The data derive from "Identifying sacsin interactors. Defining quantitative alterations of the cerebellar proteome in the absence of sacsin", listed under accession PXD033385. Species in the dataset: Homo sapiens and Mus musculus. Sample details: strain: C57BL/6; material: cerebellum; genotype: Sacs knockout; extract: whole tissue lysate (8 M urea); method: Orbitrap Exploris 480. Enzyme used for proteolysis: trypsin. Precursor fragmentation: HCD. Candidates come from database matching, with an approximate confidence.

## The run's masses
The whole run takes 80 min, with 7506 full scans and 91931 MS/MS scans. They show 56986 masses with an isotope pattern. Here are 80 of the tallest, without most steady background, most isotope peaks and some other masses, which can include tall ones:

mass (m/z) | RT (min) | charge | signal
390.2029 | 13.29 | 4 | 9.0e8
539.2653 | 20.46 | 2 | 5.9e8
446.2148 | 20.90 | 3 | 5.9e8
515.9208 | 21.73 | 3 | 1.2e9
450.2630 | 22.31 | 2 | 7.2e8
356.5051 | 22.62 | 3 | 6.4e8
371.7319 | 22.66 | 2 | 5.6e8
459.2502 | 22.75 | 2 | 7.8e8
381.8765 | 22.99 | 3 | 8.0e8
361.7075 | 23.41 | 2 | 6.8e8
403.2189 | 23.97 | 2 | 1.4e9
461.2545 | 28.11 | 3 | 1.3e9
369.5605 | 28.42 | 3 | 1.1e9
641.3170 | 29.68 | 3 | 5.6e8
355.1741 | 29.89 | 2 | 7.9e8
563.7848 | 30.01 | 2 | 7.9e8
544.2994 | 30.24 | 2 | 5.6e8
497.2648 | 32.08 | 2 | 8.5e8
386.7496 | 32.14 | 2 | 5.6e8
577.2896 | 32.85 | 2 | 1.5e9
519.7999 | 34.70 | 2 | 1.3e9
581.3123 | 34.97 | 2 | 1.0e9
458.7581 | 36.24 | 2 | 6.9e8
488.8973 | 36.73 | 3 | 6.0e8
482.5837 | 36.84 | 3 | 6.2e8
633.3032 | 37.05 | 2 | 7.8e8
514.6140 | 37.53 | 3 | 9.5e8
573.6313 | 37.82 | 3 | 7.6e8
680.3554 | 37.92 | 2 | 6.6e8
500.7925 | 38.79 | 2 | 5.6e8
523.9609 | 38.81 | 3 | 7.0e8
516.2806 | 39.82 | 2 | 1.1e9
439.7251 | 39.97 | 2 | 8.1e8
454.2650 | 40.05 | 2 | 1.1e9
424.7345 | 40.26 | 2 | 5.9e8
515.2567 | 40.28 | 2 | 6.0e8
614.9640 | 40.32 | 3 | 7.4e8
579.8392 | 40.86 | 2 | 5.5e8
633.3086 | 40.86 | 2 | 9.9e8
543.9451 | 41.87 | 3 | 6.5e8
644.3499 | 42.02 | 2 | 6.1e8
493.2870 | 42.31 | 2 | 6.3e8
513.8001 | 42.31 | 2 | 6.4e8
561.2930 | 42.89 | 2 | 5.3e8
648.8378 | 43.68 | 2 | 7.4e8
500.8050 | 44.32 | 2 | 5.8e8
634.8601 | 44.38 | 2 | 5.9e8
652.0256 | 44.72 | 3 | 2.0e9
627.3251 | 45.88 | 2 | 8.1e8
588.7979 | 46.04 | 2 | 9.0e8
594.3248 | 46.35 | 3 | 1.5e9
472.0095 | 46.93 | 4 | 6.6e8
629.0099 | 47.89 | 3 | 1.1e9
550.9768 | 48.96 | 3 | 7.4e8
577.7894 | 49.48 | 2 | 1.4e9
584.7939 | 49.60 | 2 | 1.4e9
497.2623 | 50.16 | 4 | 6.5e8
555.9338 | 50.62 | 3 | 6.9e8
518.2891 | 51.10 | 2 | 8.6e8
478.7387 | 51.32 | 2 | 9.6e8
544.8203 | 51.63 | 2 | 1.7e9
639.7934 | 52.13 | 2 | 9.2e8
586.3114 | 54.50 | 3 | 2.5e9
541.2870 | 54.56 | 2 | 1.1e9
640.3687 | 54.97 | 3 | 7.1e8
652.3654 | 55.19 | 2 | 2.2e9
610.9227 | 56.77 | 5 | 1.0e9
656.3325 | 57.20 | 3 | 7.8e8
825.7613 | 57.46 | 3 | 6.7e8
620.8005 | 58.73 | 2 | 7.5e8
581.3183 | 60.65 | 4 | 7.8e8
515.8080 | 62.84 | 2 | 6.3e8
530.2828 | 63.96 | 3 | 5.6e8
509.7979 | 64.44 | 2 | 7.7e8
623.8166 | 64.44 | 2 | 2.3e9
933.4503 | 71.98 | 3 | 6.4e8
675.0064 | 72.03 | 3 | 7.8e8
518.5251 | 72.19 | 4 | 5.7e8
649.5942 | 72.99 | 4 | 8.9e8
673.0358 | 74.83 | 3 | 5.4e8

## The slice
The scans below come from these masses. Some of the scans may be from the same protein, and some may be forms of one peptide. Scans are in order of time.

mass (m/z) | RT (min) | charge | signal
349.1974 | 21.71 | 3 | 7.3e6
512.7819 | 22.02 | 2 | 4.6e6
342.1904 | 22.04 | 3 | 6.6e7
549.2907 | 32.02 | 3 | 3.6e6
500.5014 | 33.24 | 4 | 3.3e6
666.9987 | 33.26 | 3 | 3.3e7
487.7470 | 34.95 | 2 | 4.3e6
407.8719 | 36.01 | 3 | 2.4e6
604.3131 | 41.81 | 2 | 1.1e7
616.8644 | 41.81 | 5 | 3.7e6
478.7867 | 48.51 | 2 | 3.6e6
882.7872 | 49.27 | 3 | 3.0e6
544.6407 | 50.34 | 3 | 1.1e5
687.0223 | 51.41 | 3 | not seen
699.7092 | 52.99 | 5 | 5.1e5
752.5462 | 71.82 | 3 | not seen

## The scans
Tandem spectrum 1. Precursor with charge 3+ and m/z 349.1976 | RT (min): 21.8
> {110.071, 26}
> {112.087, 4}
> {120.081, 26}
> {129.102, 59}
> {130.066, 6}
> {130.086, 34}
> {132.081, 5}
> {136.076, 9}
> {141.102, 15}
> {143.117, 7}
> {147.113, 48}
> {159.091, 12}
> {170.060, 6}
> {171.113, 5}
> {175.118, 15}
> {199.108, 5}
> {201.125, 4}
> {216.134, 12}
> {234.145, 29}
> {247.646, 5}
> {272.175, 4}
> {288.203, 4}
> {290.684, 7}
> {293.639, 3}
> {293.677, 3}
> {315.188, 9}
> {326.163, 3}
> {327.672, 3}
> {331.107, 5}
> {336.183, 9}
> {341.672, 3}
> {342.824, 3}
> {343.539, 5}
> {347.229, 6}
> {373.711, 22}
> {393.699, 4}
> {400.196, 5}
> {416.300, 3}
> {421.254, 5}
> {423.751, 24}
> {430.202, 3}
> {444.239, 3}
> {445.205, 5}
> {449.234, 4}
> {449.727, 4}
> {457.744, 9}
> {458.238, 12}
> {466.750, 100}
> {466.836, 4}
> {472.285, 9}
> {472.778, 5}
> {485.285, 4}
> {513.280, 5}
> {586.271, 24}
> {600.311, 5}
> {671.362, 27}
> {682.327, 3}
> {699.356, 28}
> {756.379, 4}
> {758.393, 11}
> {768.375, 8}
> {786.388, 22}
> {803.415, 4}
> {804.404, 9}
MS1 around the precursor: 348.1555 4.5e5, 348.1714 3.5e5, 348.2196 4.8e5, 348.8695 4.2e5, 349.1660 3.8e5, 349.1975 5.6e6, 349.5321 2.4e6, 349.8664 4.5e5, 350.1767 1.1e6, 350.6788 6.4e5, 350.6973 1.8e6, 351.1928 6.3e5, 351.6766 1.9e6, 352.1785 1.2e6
First choice: LWRENLSK (confident, 99%)
From: Coatomer subunit beta' (Copb2, O55029)
Fragment ions: y7++ at 466.750; y1-H2O at 129.102; y1 at 147.113; y1-NH3 at 130.086; y2 at 234.145; b5 at 699.356; a5 at 671.362; internal WREN at 586.271; y6++ at 373.711; y7-NH3++ at 458.238; Imm-W at 159.091; y2-H2O at 216.134; y7-H2O++ at 457.744; y3 at 347.229; internal REN at 400.196; internal RENL at 513.280; internal LS at 201.125; Imm-R-NH3 at 112.087; a2 at 272.175; b5-NH3++ at 341.672; b5-NH3 at 682.327

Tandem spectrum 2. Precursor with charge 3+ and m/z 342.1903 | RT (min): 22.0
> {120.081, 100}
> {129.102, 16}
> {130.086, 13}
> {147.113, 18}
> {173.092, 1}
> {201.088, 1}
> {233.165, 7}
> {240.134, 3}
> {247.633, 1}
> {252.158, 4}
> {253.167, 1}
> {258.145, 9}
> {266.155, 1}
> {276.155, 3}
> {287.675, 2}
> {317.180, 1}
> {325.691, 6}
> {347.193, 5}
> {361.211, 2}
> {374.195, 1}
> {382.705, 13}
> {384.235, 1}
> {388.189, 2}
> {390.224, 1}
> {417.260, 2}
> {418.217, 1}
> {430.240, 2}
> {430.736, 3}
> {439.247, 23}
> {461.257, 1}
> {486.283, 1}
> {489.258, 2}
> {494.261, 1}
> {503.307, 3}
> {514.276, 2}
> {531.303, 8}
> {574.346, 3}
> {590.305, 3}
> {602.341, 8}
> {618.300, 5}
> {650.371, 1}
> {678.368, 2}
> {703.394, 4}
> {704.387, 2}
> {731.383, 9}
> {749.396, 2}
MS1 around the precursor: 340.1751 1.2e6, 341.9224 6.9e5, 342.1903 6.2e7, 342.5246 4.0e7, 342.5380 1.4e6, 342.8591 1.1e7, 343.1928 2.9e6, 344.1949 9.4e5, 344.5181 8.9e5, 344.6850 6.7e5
First choice: FIRNFAEK (confident, 99%)
From: ATP synthase F(0) complex subunit g, mitochondrial (Atp5mg, Q9CPQ8)
Fragment ions: Imm-F at 120.081; y7++ at 439.247; y1 at 147.113; y1-H2O at 129.102; y1-NH3 at 130.086; y6++ at 382.705; y2-H2O at 258.145; b4 at 531.303; a2 at 233.165; y3 at 347.193; a4 at 503.307; y2 at 276.155; y7-NH3++ at 430.736; internal RNFA at 489.258; b3 at 417.260; b5 at 678.368; b4-NH3 at 514.276; y7-H2O++ at 430.240; internal AE at 201.088; internal IRN at 384.235; internal AE-CO at 173.092; y4 at 494.261; internal RNF at 418.217; b4++ at 266.155; y6-NH3++ at 374.195; y4++ at 247.633

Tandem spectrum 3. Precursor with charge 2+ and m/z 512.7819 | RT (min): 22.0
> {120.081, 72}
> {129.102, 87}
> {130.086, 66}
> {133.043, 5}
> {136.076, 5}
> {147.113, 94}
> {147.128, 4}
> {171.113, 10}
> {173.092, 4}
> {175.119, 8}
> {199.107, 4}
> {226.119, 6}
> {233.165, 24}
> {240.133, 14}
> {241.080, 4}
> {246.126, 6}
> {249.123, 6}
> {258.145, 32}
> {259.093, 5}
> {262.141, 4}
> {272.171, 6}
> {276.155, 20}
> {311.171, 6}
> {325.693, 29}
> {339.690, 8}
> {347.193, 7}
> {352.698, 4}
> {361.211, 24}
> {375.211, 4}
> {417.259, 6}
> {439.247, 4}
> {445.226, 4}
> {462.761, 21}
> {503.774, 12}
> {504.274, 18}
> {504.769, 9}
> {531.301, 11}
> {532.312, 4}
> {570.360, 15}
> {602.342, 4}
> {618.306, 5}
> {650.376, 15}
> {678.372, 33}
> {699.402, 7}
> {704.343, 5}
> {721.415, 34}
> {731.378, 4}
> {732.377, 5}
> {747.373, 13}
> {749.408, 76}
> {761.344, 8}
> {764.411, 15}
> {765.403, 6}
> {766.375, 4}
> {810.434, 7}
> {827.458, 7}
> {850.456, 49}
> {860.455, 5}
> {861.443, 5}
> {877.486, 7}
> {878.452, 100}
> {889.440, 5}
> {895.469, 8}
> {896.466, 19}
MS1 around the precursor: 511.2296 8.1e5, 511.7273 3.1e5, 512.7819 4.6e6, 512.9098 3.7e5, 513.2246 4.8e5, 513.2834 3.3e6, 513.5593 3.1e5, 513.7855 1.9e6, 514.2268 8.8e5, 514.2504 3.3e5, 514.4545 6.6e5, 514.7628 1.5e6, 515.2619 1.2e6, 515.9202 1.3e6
Same neutral mass as scan 2, at another charge and at about the same time. The peaks in common include that scan's b3, b4, b5, y1, y2, y3 and y7++.
First choice: FIRNFAEK (confident, 99%)
From: ATP synthase F(0) complex subunit g, mitochondrial (Atp5mg, Q9CPQ8)
Fragment ions: b7 at 878.452; y1 at 147.113; y1-H2O at 129.102; b6 at 749.408; Imm-F at 120.081; y1-NH3 at 130.086; a7 at 850.456; a6 at 721.415; b5 at 678.372; y2-H2O at 258.145; a2 at 233.165; y2 at 276.155; y6 at 764.411; a5 at 650.376; y6-NH3 at 747.373; precursor-H2O++ at 503.774; b4 at 531.301; b5++ at 339.690; y3 at 347.193; y7 at 877.486; b3 at 417.259; b6-NH3 at 732.377; b6++ at 375.211; y7++ at 439.247

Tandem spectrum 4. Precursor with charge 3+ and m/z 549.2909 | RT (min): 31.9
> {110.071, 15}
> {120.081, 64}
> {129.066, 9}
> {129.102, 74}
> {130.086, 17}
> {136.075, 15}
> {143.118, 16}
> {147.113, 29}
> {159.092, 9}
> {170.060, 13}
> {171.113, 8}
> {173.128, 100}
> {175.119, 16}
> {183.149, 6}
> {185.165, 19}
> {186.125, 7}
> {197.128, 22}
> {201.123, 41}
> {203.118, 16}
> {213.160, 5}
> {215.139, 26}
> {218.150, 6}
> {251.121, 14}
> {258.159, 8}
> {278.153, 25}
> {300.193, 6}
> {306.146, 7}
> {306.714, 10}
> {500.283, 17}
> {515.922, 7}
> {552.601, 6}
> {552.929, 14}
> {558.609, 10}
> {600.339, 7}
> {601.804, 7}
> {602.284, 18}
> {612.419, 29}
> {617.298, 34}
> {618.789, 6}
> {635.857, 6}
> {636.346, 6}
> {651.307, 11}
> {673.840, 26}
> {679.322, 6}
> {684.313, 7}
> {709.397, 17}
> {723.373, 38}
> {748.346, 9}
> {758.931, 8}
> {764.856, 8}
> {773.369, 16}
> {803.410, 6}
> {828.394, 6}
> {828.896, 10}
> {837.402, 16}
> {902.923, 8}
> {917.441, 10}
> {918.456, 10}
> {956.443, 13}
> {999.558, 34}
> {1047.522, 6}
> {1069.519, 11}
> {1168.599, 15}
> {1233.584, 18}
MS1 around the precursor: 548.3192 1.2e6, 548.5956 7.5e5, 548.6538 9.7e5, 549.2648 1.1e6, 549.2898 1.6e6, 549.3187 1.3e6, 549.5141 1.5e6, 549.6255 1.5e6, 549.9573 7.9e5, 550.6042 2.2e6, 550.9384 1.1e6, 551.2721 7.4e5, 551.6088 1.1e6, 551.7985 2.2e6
First choice: TVVIGEQEQRIDMK (fairly confident, 90%)
From: Protein prune homolog 2 (Prune2, Q52KR3)
Fragment ions: a2 at 173.128; y1-H2O at 129.102; b2 at 201.123; y12++ at 723.373; y10++ at 617.298; y1 at 147.113; y11++ at 673.840; y2 at 278.153; y10 at 1233.584; y1-NH3 at 130.086; b3 at 300.193; y8 at 1047.522

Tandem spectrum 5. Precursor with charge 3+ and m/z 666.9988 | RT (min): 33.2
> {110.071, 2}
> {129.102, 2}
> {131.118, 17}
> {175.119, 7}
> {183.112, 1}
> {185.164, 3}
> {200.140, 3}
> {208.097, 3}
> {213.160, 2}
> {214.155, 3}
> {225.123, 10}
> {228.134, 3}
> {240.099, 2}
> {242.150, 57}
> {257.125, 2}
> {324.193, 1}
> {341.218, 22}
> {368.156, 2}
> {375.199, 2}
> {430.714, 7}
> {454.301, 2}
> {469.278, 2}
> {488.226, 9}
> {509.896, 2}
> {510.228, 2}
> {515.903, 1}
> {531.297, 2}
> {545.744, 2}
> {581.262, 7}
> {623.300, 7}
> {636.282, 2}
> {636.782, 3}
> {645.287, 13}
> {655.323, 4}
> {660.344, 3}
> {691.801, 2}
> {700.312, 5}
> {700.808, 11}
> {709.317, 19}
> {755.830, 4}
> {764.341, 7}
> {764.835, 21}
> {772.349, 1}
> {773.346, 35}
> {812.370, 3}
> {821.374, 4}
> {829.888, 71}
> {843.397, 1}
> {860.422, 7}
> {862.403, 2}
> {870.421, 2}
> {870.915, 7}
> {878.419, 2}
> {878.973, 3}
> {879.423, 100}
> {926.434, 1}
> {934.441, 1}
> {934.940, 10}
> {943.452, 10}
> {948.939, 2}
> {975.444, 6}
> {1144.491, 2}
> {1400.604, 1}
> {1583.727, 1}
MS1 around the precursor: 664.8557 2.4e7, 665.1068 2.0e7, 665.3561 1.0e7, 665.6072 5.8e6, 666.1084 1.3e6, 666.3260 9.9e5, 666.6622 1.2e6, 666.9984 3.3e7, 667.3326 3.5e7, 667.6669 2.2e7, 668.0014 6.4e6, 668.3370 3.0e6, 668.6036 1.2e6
First choice: IQVLQQQADDAEERAER (confident, 99%)
From: Tropomyosin 3, gamma (Tpm3, D3Z6I8)
Fragment ions: y15++ at 879.423; y14++ at 829.888; b2 at 242.150; y13++ at 773.346; b3 at 341.218; y13-NH3++ at 764.835; y12++ at 709.317; y11++ at 645.287; y12-NH3++ at 700.808; y16++ at 943.452; b2-NH3 at 225.123; y16-NH3++ at 934.940; y8++ at 488.226; y7 at 860.422; y13-H2O++ at 764.341; y7++ at 430.714; y1 at 175.119; y10++ at 581.262; y15-NH3++ at 870.915; y8 at 975.444; y12-H2O++ at 700.312; y14-NH3++ at 821.374; internal QV-CO at 200.140; y11-H2O++ isotope at 636.782; a2 at 214.155; internal QV at 228.134; internal VL-CO at 185.164; y5 at 660.344; y9++ at 545.744; y11-H2O++ at 636.282; internal QQ at 257.125; y10-NH3 at 1144.491; y4 at 531.297; internal VL at 213.160; internal QVLQ at 469.278; y3 at 375.199; y15-H2O++ at 870.421; b4 at 454.301; y7-NH3 at 843.397; y16-H2O++ at 934.441; b3-NH3 at 324.193; y12-NH3 at 1400.604

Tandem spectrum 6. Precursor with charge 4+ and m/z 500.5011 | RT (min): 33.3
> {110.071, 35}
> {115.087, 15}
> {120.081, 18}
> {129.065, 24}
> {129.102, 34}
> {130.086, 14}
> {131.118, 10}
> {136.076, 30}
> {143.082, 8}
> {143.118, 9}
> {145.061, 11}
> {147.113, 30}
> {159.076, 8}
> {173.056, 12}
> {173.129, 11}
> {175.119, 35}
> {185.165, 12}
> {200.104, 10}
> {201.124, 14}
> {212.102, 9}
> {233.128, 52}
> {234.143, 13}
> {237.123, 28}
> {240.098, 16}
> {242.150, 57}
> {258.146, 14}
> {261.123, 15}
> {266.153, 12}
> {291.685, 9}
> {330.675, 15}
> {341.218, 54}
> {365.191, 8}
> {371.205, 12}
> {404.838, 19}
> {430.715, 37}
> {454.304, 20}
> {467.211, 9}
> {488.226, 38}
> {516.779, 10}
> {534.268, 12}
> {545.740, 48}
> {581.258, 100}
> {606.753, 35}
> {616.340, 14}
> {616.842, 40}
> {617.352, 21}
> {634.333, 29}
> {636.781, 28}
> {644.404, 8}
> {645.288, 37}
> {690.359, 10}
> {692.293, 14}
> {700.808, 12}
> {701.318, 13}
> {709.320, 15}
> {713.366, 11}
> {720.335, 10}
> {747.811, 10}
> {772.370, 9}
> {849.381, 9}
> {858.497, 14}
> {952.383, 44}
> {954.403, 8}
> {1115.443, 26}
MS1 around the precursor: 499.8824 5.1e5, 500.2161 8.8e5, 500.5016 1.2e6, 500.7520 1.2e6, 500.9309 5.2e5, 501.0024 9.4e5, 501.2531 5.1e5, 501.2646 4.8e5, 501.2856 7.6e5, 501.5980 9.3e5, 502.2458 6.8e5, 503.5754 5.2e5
The same neutral mass as scan 5, at another charge and at about the same time. The peaks in common include scan 5's b4, y1, y7++, y8++, y9++, y10++, y11++ and y12++.
First choice: IQVLQQQADDAEERAER (confident, 99%)
From: Tropomyosin 3, gamma (Tpm3, D3Z6I8)
Fragment ions: y10++ at 581.258; b2 at 242.150; b3 at 341.218; y9++ at 545.740; y8++ at 488.226; y7++ at 430.715; y11++ at 645.288; y1 at 175.119; y11-NH3++ at 636.781; b4 at 454.304; y5++ at 330.675; y12++ at 709.320; y12-NH3++ at 700.808; y4++ at 266.153

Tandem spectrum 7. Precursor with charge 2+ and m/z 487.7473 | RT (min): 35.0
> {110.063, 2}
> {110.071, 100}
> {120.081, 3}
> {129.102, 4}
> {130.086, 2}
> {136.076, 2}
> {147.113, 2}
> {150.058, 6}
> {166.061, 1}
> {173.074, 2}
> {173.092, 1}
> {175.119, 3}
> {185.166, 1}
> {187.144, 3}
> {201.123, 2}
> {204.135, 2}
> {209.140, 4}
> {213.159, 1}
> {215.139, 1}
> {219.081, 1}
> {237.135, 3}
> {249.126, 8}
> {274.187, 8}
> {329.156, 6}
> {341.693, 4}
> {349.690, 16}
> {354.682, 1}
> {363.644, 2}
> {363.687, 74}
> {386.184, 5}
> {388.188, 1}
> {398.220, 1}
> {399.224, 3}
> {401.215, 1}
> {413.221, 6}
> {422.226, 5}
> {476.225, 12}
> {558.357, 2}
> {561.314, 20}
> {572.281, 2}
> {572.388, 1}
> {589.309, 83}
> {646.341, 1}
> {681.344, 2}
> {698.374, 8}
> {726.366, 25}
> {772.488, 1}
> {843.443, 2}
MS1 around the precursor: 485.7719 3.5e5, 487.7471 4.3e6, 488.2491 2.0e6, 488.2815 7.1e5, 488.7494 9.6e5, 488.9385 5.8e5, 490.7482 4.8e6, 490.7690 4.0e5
First choice: RGDFIHVM (confident, 98%)
From: Growth factor receptor-bound protein 2 (Grb2, Q60631)
Fragment ions: Imm-H at 110.071; b5 at 589.309; b6++ at 363.687; b6 at 726.366; a5 at 561.314; b4 at 476.225; y2 at 249.126; a6 at 698.374; b3 at 329.156; y1 at 150.058; b7++ at 413.221; y3 at 386.184; internal HV-CO at 209.140; Imm-F at 120.081; internal HV at 237.135; b5-NH3 at 572.281; y5 at 646.341; internal FIH at 398.220; b6-H2O++ at 354.682

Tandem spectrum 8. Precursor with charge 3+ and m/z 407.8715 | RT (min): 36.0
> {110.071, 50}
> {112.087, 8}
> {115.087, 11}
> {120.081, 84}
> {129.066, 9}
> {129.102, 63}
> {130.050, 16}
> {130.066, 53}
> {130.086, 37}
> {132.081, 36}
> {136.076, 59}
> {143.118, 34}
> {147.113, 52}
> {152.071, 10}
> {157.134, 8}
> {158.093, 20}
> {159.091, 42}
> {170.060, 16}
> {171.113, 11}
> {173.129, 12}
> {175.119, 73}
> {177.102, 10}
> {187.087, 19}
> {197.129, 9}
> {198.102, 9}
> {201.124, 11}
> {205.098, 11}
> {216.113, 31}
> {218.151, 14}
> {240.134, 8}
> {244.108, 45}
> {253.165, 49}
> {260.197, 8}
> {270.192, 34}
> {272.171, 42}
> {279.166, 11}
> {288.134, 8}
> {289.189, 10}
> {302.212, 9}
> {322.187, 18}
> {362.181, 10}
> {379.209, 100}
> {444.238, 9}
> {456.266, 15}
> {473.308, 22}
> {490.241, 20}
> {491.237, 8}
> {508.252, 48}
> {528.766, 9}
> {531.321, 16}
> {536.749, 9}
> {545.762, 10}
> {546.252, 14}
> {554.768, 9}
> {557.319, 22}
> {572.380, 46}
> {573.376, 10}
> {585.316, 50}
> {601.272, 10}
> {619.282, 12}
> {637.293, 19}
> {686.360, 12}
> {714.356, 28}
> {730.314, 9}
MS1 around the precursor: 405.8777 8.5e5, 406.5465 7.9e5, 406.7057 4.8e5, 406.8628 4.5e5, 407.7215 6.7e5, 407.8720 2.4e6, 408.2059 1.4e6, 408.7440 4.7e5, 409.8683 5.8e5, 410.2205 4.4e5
First choice: LRWEEEGFR (confident, 99%)
From: UDP-N-acetylhexosamine pyrophosphorylase-like protein 1 (Uap1l1, Q3TW96)
Fragment ions: y3 at 379.209; Imm-F at 120.081; y1 at 175.119; b4 at 585.316; b2-NH3 at 253.165; y4 at 508.252; Imm-W at 159.091; b2 at 270.192; b5 at 714.356; a4 at 557.319; y1-NH3 at 158.093; y4-H2O at 490.241; y5 at 637.293; y2 at 322.187; b3 at 456.266; y8-NH3++ at 546.252; a5 at 686.360; y5-H2O at 619.282; internal GF at 205.098; internal GF-CO at 177.102; y8-H2O++ at 545.762; y3-NH3 at 362.181; internal RWEE at 601.272; Imm-R-NH3 at 112.087

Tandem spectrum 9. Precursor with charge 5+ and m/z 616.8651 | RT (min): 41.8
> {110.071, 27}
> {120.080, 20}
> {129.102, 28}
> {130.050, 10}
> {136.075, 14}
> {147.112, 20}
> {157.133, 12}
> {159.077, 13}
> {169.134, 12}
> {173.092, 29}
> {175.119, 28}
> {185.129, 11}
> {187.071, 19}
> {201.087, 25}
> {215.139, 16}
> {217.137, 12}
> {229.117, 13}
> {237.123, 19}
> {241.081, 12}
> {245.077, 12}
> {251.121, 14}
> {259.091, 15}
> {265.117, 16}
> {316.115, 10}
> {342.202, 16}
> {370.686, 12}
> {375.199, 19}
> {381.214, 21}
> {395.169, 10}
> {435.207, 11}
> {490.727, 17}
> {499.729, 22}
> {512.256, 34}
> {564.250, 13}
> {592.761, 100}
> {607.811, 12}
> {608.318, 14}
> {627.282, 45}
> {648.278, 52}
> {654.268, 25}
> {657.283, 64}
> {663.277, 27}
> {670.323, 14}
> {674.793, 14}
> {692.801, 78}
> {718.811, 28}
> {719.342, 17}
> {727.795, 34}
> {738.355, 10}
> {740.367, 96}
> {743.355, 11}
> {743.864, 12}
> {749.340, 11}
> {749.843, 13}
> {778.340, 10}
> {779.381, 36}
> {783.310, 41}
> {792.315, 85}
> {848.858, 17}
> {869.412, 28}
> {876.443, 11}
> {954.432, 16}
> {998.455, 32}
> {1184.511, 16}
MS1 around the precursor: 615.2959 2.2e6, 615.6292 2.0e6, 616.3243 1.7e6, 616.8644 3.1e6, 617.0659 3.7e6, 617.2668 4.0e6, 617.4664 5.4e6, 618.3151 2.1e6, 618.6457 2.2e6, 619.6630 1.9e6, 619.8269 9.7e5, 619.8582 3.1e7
First choice: EAGHGPGKDEMTDEELAEGEEEIDHAER (confident, 99%)
From: Calcium-transporting ATPase (Atp2b3, Q0VF55)
Fragment ions: y10++ at 592.761; y6 at 740.367; b15++ at 792.315; y12++ at 692.801; y11++ at 657.283; y11-H2O++ at 648.278; y5 at 627.282; b15-H2O++ at 783.310; b14++ at 727.795; y4 at 512.256; y8 at 998.455; a2 at 173.092; y1 at 175.119; y7 at 869.412; Imm-H at 110.071; b13++ at 663.277; b2 at 201.087; b13-H2O++ at 654.268; y8++ at 499.729; internal EG at 187.071; y3 at 375.199; b16++ at 848.858; y8-H2O++ at 490.727; y10 at 1184.511; internal EE at 259.091; y9++ at 564.250; y13++ isotope at 749.843; internal EG-CO at 159.077; internal ID at 229.117; y6++ at 370.686; internal LA-CO at 157.133; internal EE-H2O at 241.081; internal DE at 245.077; internal LA at 185.129; y13++ at 749.340; y7++ at 435.207; internal EGE at 316.115; b4 at 395.169

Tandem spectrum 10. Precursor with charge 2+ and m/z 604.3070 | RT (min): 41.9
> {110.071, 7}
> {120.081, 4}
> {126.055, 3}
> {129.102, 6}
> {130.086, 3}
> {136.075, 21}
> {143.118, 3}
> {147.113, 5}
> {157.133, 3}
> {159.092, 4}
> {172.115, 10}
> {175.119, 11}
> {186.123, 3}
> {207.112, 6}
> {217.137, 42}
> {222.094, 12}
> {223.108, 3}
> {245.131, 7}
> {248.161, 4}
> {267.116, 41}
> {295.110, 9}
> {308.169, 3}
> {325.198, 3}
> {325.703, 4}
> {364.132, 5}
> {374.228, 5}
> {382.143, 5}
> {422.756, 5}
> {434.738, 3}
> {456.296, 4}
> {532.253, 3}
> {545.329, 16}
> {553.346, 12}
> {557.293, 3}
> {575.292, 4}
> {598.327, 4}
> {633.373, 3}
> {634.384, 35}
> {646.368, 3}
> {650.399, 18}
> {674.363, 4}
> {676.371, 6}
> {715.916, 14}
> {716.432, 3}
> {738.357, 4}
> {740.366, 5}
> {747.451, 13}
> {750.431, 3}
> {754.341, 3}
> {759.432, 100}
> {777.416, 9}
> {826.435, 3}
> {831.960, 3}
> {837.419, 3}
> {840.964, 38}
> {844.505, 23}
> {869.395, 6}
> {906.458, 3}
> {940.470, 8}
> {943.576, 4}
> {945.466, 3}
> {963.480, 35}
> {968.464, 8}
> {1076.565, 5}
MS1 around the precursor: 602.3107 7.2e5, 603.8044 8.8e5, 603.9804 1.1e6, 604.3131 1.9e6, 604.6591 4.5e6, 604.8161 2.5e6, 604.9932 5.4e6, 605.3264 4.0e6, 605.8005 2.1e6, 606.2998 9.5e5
First choice: MLGETMPSITK (confident, 99%)
From: Methylmalonate-semialdehyde/malonate-semialdehyde dehydrogenase [acylating], mitochondrial (Aldh6a1, Q9EQ20)
Fragment ions: a2 at 217.137; y9 at 963.480; y5 at 545.329; y7 at 777.416; b2 at 245.131; y1-H2O at 129.102; y6 at 676.371; y1 at 147.113; y10 at 1076.565; y2 at 248.161; y1-NH3 at 130.086; y8 at 906.458; y9-H2O at 945.466

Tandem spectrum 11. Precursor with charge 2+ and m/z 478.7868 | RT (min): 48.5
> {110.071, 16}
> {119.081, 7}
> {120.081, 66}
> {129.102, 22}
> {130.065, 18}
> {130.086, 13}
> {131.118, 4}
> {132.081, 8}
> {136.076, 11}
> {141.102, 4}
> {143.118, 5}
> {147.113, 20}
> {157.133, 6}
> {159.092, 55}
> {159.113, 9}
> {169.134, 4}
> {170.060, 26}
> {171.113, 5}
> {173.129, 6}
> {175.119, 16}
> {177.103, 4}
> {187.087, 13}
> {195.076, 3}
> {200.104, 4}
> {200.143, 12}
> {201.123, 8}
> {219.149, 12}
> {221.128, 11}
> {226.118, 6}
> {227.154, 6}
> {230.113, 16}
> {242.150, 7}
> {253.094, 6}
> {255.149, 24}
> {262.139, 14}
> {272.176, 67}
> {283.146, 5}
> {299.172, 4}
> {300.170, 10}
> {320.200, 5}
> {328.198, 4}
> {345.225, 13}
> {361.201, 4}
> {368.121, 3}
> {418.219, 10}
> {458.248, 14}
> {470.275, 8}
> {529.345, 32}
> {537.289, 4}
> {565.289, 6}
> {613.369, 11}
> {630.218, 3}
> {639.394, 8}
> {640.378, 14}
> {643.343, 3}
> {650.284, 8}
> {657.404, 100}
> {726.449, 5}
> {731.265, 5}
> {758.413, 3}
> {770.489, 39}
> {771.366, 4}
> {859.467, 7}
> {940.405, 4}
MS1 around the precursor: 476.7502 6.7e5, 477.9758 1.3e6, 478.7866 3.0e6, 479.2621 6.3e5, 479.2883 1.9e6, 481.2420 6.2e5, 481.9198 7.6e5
First choice: WIQAIGLR (confident, 99%)
From: Liprin-alpha-2 (Ppfia2, Q8BSS9)
Fragment ions: y6 at 657.404; a2 at 272.176; Imm-W at 159.092; y7 at 770.489; y5 at 529.345; y1 at 175.119; y6-NH3 at 640.378; y3 at 345.225; b2 at 300.170; precursor-NH3++ at 470.275; internal IQ at 242.150; internal IG-CO at 143.118; internal IG at 171.113; internal QA at 200.104; y3-NH3 at 328.198

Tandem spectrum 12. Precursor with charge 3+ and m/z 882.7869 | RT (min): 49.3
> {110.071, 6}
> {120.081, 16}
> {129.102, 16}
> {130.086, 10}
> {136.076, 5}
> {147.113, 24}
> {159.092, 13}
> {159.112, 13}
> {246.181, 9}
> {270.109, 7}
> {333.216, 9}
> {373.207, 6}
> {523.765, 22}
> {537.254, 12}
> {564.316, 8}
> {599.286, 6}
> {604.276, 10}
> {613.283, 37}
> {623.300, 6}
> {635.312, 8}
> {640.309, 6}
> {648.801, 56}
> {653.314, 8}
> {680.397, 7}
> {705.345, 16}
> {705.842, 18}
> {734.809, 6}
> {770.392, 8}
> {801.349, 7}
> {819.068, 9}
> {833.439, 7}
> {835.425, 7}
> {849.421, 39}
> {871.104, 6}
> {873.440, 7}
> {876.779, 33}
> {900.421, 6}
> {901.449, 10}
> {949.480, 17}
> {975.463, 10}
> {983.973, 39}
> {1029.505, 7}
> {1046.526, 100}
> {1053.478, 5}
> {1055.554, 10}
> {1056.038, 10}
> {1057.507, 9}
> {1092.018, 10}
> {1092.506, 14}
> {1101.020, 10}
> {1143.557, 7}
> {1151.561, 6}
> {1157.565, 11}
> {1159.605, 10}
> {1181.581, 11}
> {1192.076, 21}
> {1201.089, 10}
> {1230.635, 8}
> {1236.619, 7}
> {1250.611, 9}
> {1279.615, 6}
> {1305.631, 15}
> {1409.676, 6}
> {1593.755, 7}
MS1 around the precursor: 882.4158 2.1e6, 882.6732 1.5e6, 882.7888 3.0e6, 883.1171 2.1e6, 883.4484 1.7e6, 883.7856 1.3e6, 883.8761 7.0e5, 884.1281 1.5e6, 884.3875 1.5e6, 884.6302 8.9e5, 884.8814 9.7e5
First choice: QRHDGAFLIRESESAPGDFSLSVK (fairly confident, 90%)
From: Growth factor receptor-bound protein 2 (Grb2, Q60631)
Fragment ions: y20-H2O++ at 1046.526; b18++ at 983.973; b15++ at 849.421; precursor-H2O+++ at 876.779; y1 at 147.113; b22-H2O++ at 1192.076; Imm-F at 120.081; y1-H2O at 129.102; y13-H2O at 1305.631; b20-NH3++ at 1092.506; b4 at 537.254; b21++ at 1157.565; y22++ at 1181.581; y20++ at 1055.554; b22++ at 1201.089; b20-H2O++ at 1092.018; b18-NH3++ at 975.463; b20++ at 1101.020; y1-NH3 at 130.086; y2 at 246.181; b23++ at 1250.611; y3 at 333.216; b19++ at 1057.507; b13++ at 770.392; y13-H2O++ at 653.314; y8-NH3 at 835.425; y12 at 1236.619; y6 at 680.397; internal PGD at 270.109; Imm-H at 110.071

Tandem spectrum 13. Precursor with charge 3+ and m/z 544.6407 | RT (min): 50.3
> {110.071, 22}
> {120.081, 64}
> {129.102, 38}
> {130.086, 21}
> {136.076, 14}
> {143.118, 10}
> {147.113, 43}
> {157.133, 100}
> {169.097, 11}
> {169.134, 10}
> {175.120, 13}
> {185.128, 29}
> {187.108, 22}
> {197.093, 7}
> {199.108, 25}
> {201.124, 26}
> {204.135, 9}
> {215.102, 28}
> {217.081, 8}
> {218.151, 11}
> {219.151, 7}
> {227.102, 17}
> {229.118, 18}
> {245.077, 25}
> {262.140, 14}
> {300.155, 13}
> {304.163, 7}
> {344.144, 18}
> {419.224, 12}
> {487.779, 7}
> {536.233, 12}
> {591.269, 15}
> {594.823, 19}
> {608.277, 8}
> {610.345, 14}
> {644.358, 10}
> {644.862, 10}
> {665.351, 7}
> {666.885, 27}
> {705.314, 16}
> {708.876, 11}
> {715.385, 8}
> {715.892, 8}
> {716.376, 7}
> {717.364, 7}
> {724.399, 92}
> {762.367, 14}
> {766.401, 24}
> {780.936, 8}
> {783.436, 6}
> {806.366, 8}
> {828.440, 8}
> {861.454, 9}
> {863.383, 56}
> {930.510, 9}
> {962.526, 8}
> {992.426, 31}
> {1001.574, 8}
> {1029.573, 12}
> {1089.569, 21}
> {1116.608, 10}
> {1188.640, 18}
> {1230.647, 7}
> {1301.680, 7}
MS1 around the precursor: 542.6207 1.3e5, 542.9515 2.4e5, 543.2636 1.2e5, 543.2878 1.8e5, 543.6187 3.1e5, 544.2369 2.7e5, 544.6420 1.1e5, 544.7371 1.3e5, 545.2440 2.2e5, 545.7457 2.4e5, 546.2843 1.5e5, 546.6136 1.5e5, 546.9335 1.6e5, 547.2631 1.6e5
First choice: ALDLTRPVTFVSNAK (confident, 99%)
From: Beta-glucuronidase (Gusb, P12265)
Fragment ions: a2 at 157.133; y13++ at 724.399; Imm-F at 120.081; y1 at 147.113; y1-H2O at 129.102; b2 at 185.128; y12++ at 666.885; y2-NH3 at 201.124; y7 at 766.401; internal VS at 187.108; y1-NH3 at 130.086; internal LD at 229.118; y11++ at 610.345; b3 at 300.155; y4 at 419.224; internal VS-H2O at 169.097; y2 at 218.151; y13-NH3++ at 715.892; y9 at 962.526; y13-H2O++ at 715.385; y14++ at 780.936

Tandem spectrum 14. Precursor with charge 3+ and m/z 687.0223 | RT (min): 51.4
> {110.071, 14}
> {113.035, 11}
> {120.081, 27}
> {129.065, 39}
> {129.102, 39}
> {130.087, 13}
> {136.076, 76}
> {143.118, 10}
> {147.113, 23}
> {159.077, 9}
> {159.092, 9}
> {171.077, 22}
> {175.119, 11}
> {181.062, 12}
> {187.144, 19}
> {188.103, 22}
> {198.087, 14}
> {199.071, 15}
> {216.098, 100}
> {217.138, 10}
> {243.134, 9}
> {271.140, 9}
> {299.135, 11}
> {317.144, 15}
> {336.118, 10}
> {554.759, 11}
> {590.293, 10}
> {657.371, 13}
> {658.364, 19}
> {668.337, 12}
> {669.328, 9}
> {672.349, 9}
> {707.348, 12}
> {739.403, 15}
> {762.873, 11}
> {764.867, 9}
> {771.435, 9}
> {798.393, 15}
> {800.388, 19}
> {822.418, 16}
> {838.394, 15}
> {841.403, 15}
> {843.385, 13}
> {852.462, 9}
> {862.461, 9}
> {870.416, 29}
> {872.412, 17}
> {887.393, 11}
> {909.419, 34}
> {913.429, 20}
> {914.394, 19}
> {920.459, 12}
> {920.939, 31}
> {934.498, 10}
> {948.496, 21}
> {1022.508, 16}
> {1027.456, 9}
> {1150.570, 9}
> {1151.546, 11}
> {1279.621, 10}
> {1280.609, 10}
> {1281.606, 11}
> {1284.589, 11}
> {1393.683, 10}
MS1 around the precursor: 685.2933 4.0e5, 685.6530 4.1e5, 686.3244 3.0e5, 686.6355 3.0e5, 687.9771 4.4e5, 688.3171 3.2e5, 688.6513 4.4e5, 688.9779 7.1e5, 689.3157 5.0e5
First choice: YGDAFIRGNNVLYISTQK (fairly confident, 90%)
From: U6 snRNA-associated Sm-like protein LSm6 (Lsm6, P62313)
Fragment ions: Imm-Y at 136.076; y1-H2O at 129.102; Imm-F at 120.081; y1 at 147.113; y17++ at 948.496; y6 at 739.403; y1-NH3 at 130.087; b10++ at 554.759; b3 at 336.118; y15++ at 862.461

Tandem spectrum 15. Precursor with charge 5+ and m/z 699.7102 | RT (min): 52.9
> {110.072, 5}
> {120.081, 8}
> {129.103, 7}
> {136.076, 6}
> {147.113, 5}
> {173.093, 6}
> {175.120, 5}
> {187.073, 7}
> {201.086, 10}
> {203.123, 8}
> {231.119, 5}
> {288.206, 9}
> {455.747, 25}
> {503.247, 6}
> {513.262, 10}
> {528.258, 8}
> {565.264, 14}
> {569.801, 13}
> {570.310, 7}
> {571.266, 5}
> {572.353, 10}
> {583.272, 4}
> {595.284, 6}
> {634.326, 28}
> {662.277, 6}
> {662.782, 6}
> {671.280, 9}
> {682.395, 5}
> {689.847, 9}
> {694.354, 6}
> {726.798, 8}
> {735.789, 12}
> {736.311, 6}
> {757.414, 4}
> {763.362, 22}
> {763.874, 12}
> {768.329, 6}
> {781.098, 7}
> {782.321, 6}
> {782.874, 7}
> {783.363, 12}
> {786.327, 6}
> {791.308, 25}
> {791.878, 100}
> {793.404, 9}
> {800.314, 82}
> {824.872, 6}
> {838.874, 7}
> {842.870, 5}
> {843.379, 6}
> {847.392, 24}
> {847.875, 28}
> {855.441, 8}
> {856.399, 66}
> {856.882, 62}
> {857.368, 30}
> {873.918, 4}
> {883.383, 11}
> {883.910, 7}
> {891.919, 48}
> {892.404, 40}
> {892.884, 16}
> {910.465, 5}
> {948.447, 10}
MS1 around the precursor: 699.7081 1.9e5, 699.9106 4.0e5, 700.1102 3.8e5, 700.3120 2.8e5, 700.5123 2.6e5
First choice: EAGHGPGKDEM[Oxidation]TDEELAEGEEEIDHAERELR (fairly confident, 90%)
From: Calcium-transporting ATPase (Atp2b3, Q0VF55)
Fragment ions: y13++ at 791.878; b15++ at 800.314; y14++ at 856.399; y15++ at 891.919; y10++ at 634.326; y14-NH3++ at 847.875; y7++ at 455.747; b15-H2O++ at 791.308; y14-H2O++ at 847.392; y12++ at 763.362; y9++ at 569.801; b14++ at 735.789; y13-NH3++ at 783.363; b17-H2O++ at 883.383; b2 at 201.086; y8++ at 513.262; y16++ at 948.447; y11-H2O++ at 689.847; y2 at 288.206; b13++ at 671.280; y13+++ at 528.258; b14-H2O++ at 726.798; internal EG at 187.073; y13-H2O++ at 782.874; b13-H2O++ isotope at 662.782; a2 at 173.093; b13-H2O++ at 662.277; b22+++ at 786.327; y1 at 175.120; Imm-H at 110.072; y14+++ at 571.266

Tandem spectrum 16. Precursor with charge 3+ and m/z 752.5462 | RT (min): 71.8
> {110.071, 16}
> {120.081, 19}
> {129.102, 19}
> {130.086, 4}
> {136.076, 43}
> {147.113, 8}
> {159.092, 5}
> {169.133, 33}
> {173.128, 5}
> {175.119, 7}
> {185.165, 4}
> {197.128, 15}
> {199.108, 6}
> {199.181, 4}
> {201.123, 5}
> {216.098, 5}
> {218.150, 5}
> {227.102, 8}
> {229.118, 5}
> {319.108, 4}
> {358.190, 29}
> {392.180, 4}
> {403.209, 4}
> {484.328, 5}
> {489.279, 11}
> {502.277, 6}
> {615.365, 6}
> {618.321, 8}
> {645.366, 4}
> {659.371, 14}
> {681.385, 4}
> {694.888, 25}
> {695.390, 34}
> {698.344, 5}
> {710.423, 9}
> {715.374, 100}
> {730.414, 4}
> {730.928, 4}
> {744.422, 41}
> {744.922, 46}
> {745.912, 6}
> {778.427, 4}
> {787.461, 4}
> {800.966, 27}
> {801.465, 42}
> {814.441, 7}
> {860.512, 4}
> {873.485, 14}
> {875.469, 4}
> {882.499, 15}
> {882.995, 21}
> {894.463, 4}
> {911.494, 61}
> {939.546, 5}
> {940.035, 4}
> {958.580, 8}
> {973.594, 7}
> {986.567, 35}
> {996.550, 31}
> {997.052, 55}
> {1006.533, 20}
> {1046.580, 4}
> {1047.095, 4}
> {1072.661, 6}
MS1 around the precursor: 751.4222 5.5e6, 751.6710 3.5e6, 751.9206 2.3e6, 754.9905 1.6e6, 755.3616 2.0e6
First choice: none found

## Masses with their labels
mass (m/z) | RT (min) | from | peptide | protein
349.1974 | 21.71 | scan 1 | LWRENLSK | Copb2
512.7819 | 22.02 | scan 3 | FIRNFAEK | Atp5mg
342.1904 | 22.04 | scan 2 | FIRNFAEK | Atp5mg
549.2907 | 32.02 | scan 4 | TVVIGEQEQRIDMK | Prune2
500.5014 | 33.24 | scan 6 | IQVLQQQADDAEERAER | Tpm3
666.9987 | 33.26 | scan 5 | IQVLQQQADDAEERAER | Tpm3
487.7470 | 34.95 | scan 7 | RGDFIHVM | Grb2
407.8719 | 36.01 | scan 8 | LRWEEEGFR | Uap1l1
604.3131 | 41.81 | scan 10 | MLGETMPSITK | Aldh6a1
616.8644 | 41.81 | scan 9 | EAGHGPGKDEMTDEELAEGEEEIDHAER | Atp2b3
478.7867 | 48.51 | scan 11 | WIQAIGLR | Ppfia2
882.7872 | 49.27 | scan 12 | QRHDGAFLIRESESAPGDFSLSVK | Grb2
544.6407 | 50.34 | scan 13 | ALDLTRPVTFVSNAK | Gusb
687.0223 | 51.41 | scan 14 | YGDAFIRGNNVLYISTQK | Lsm6
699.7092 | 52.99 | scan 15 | EAGHGPGKDEM[Oxidation]TDEELAEGEEEIDHAERELR | Atp2b3
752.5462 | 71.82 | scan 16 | unlabelled | -

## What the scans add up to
- Scans 7 and 12: 2 peptides of Growth factor receptor-bound protein 2 (Grb2, Q60631). These scans cover residues 77-100 and 179-186 of its 217 residues.
- Scans 9 and 15: 2 peptides of Calcium-transporting ATPase (Atp2b3, Q0VF55). These scans cover residues 1068-1098 of its 1220 residues.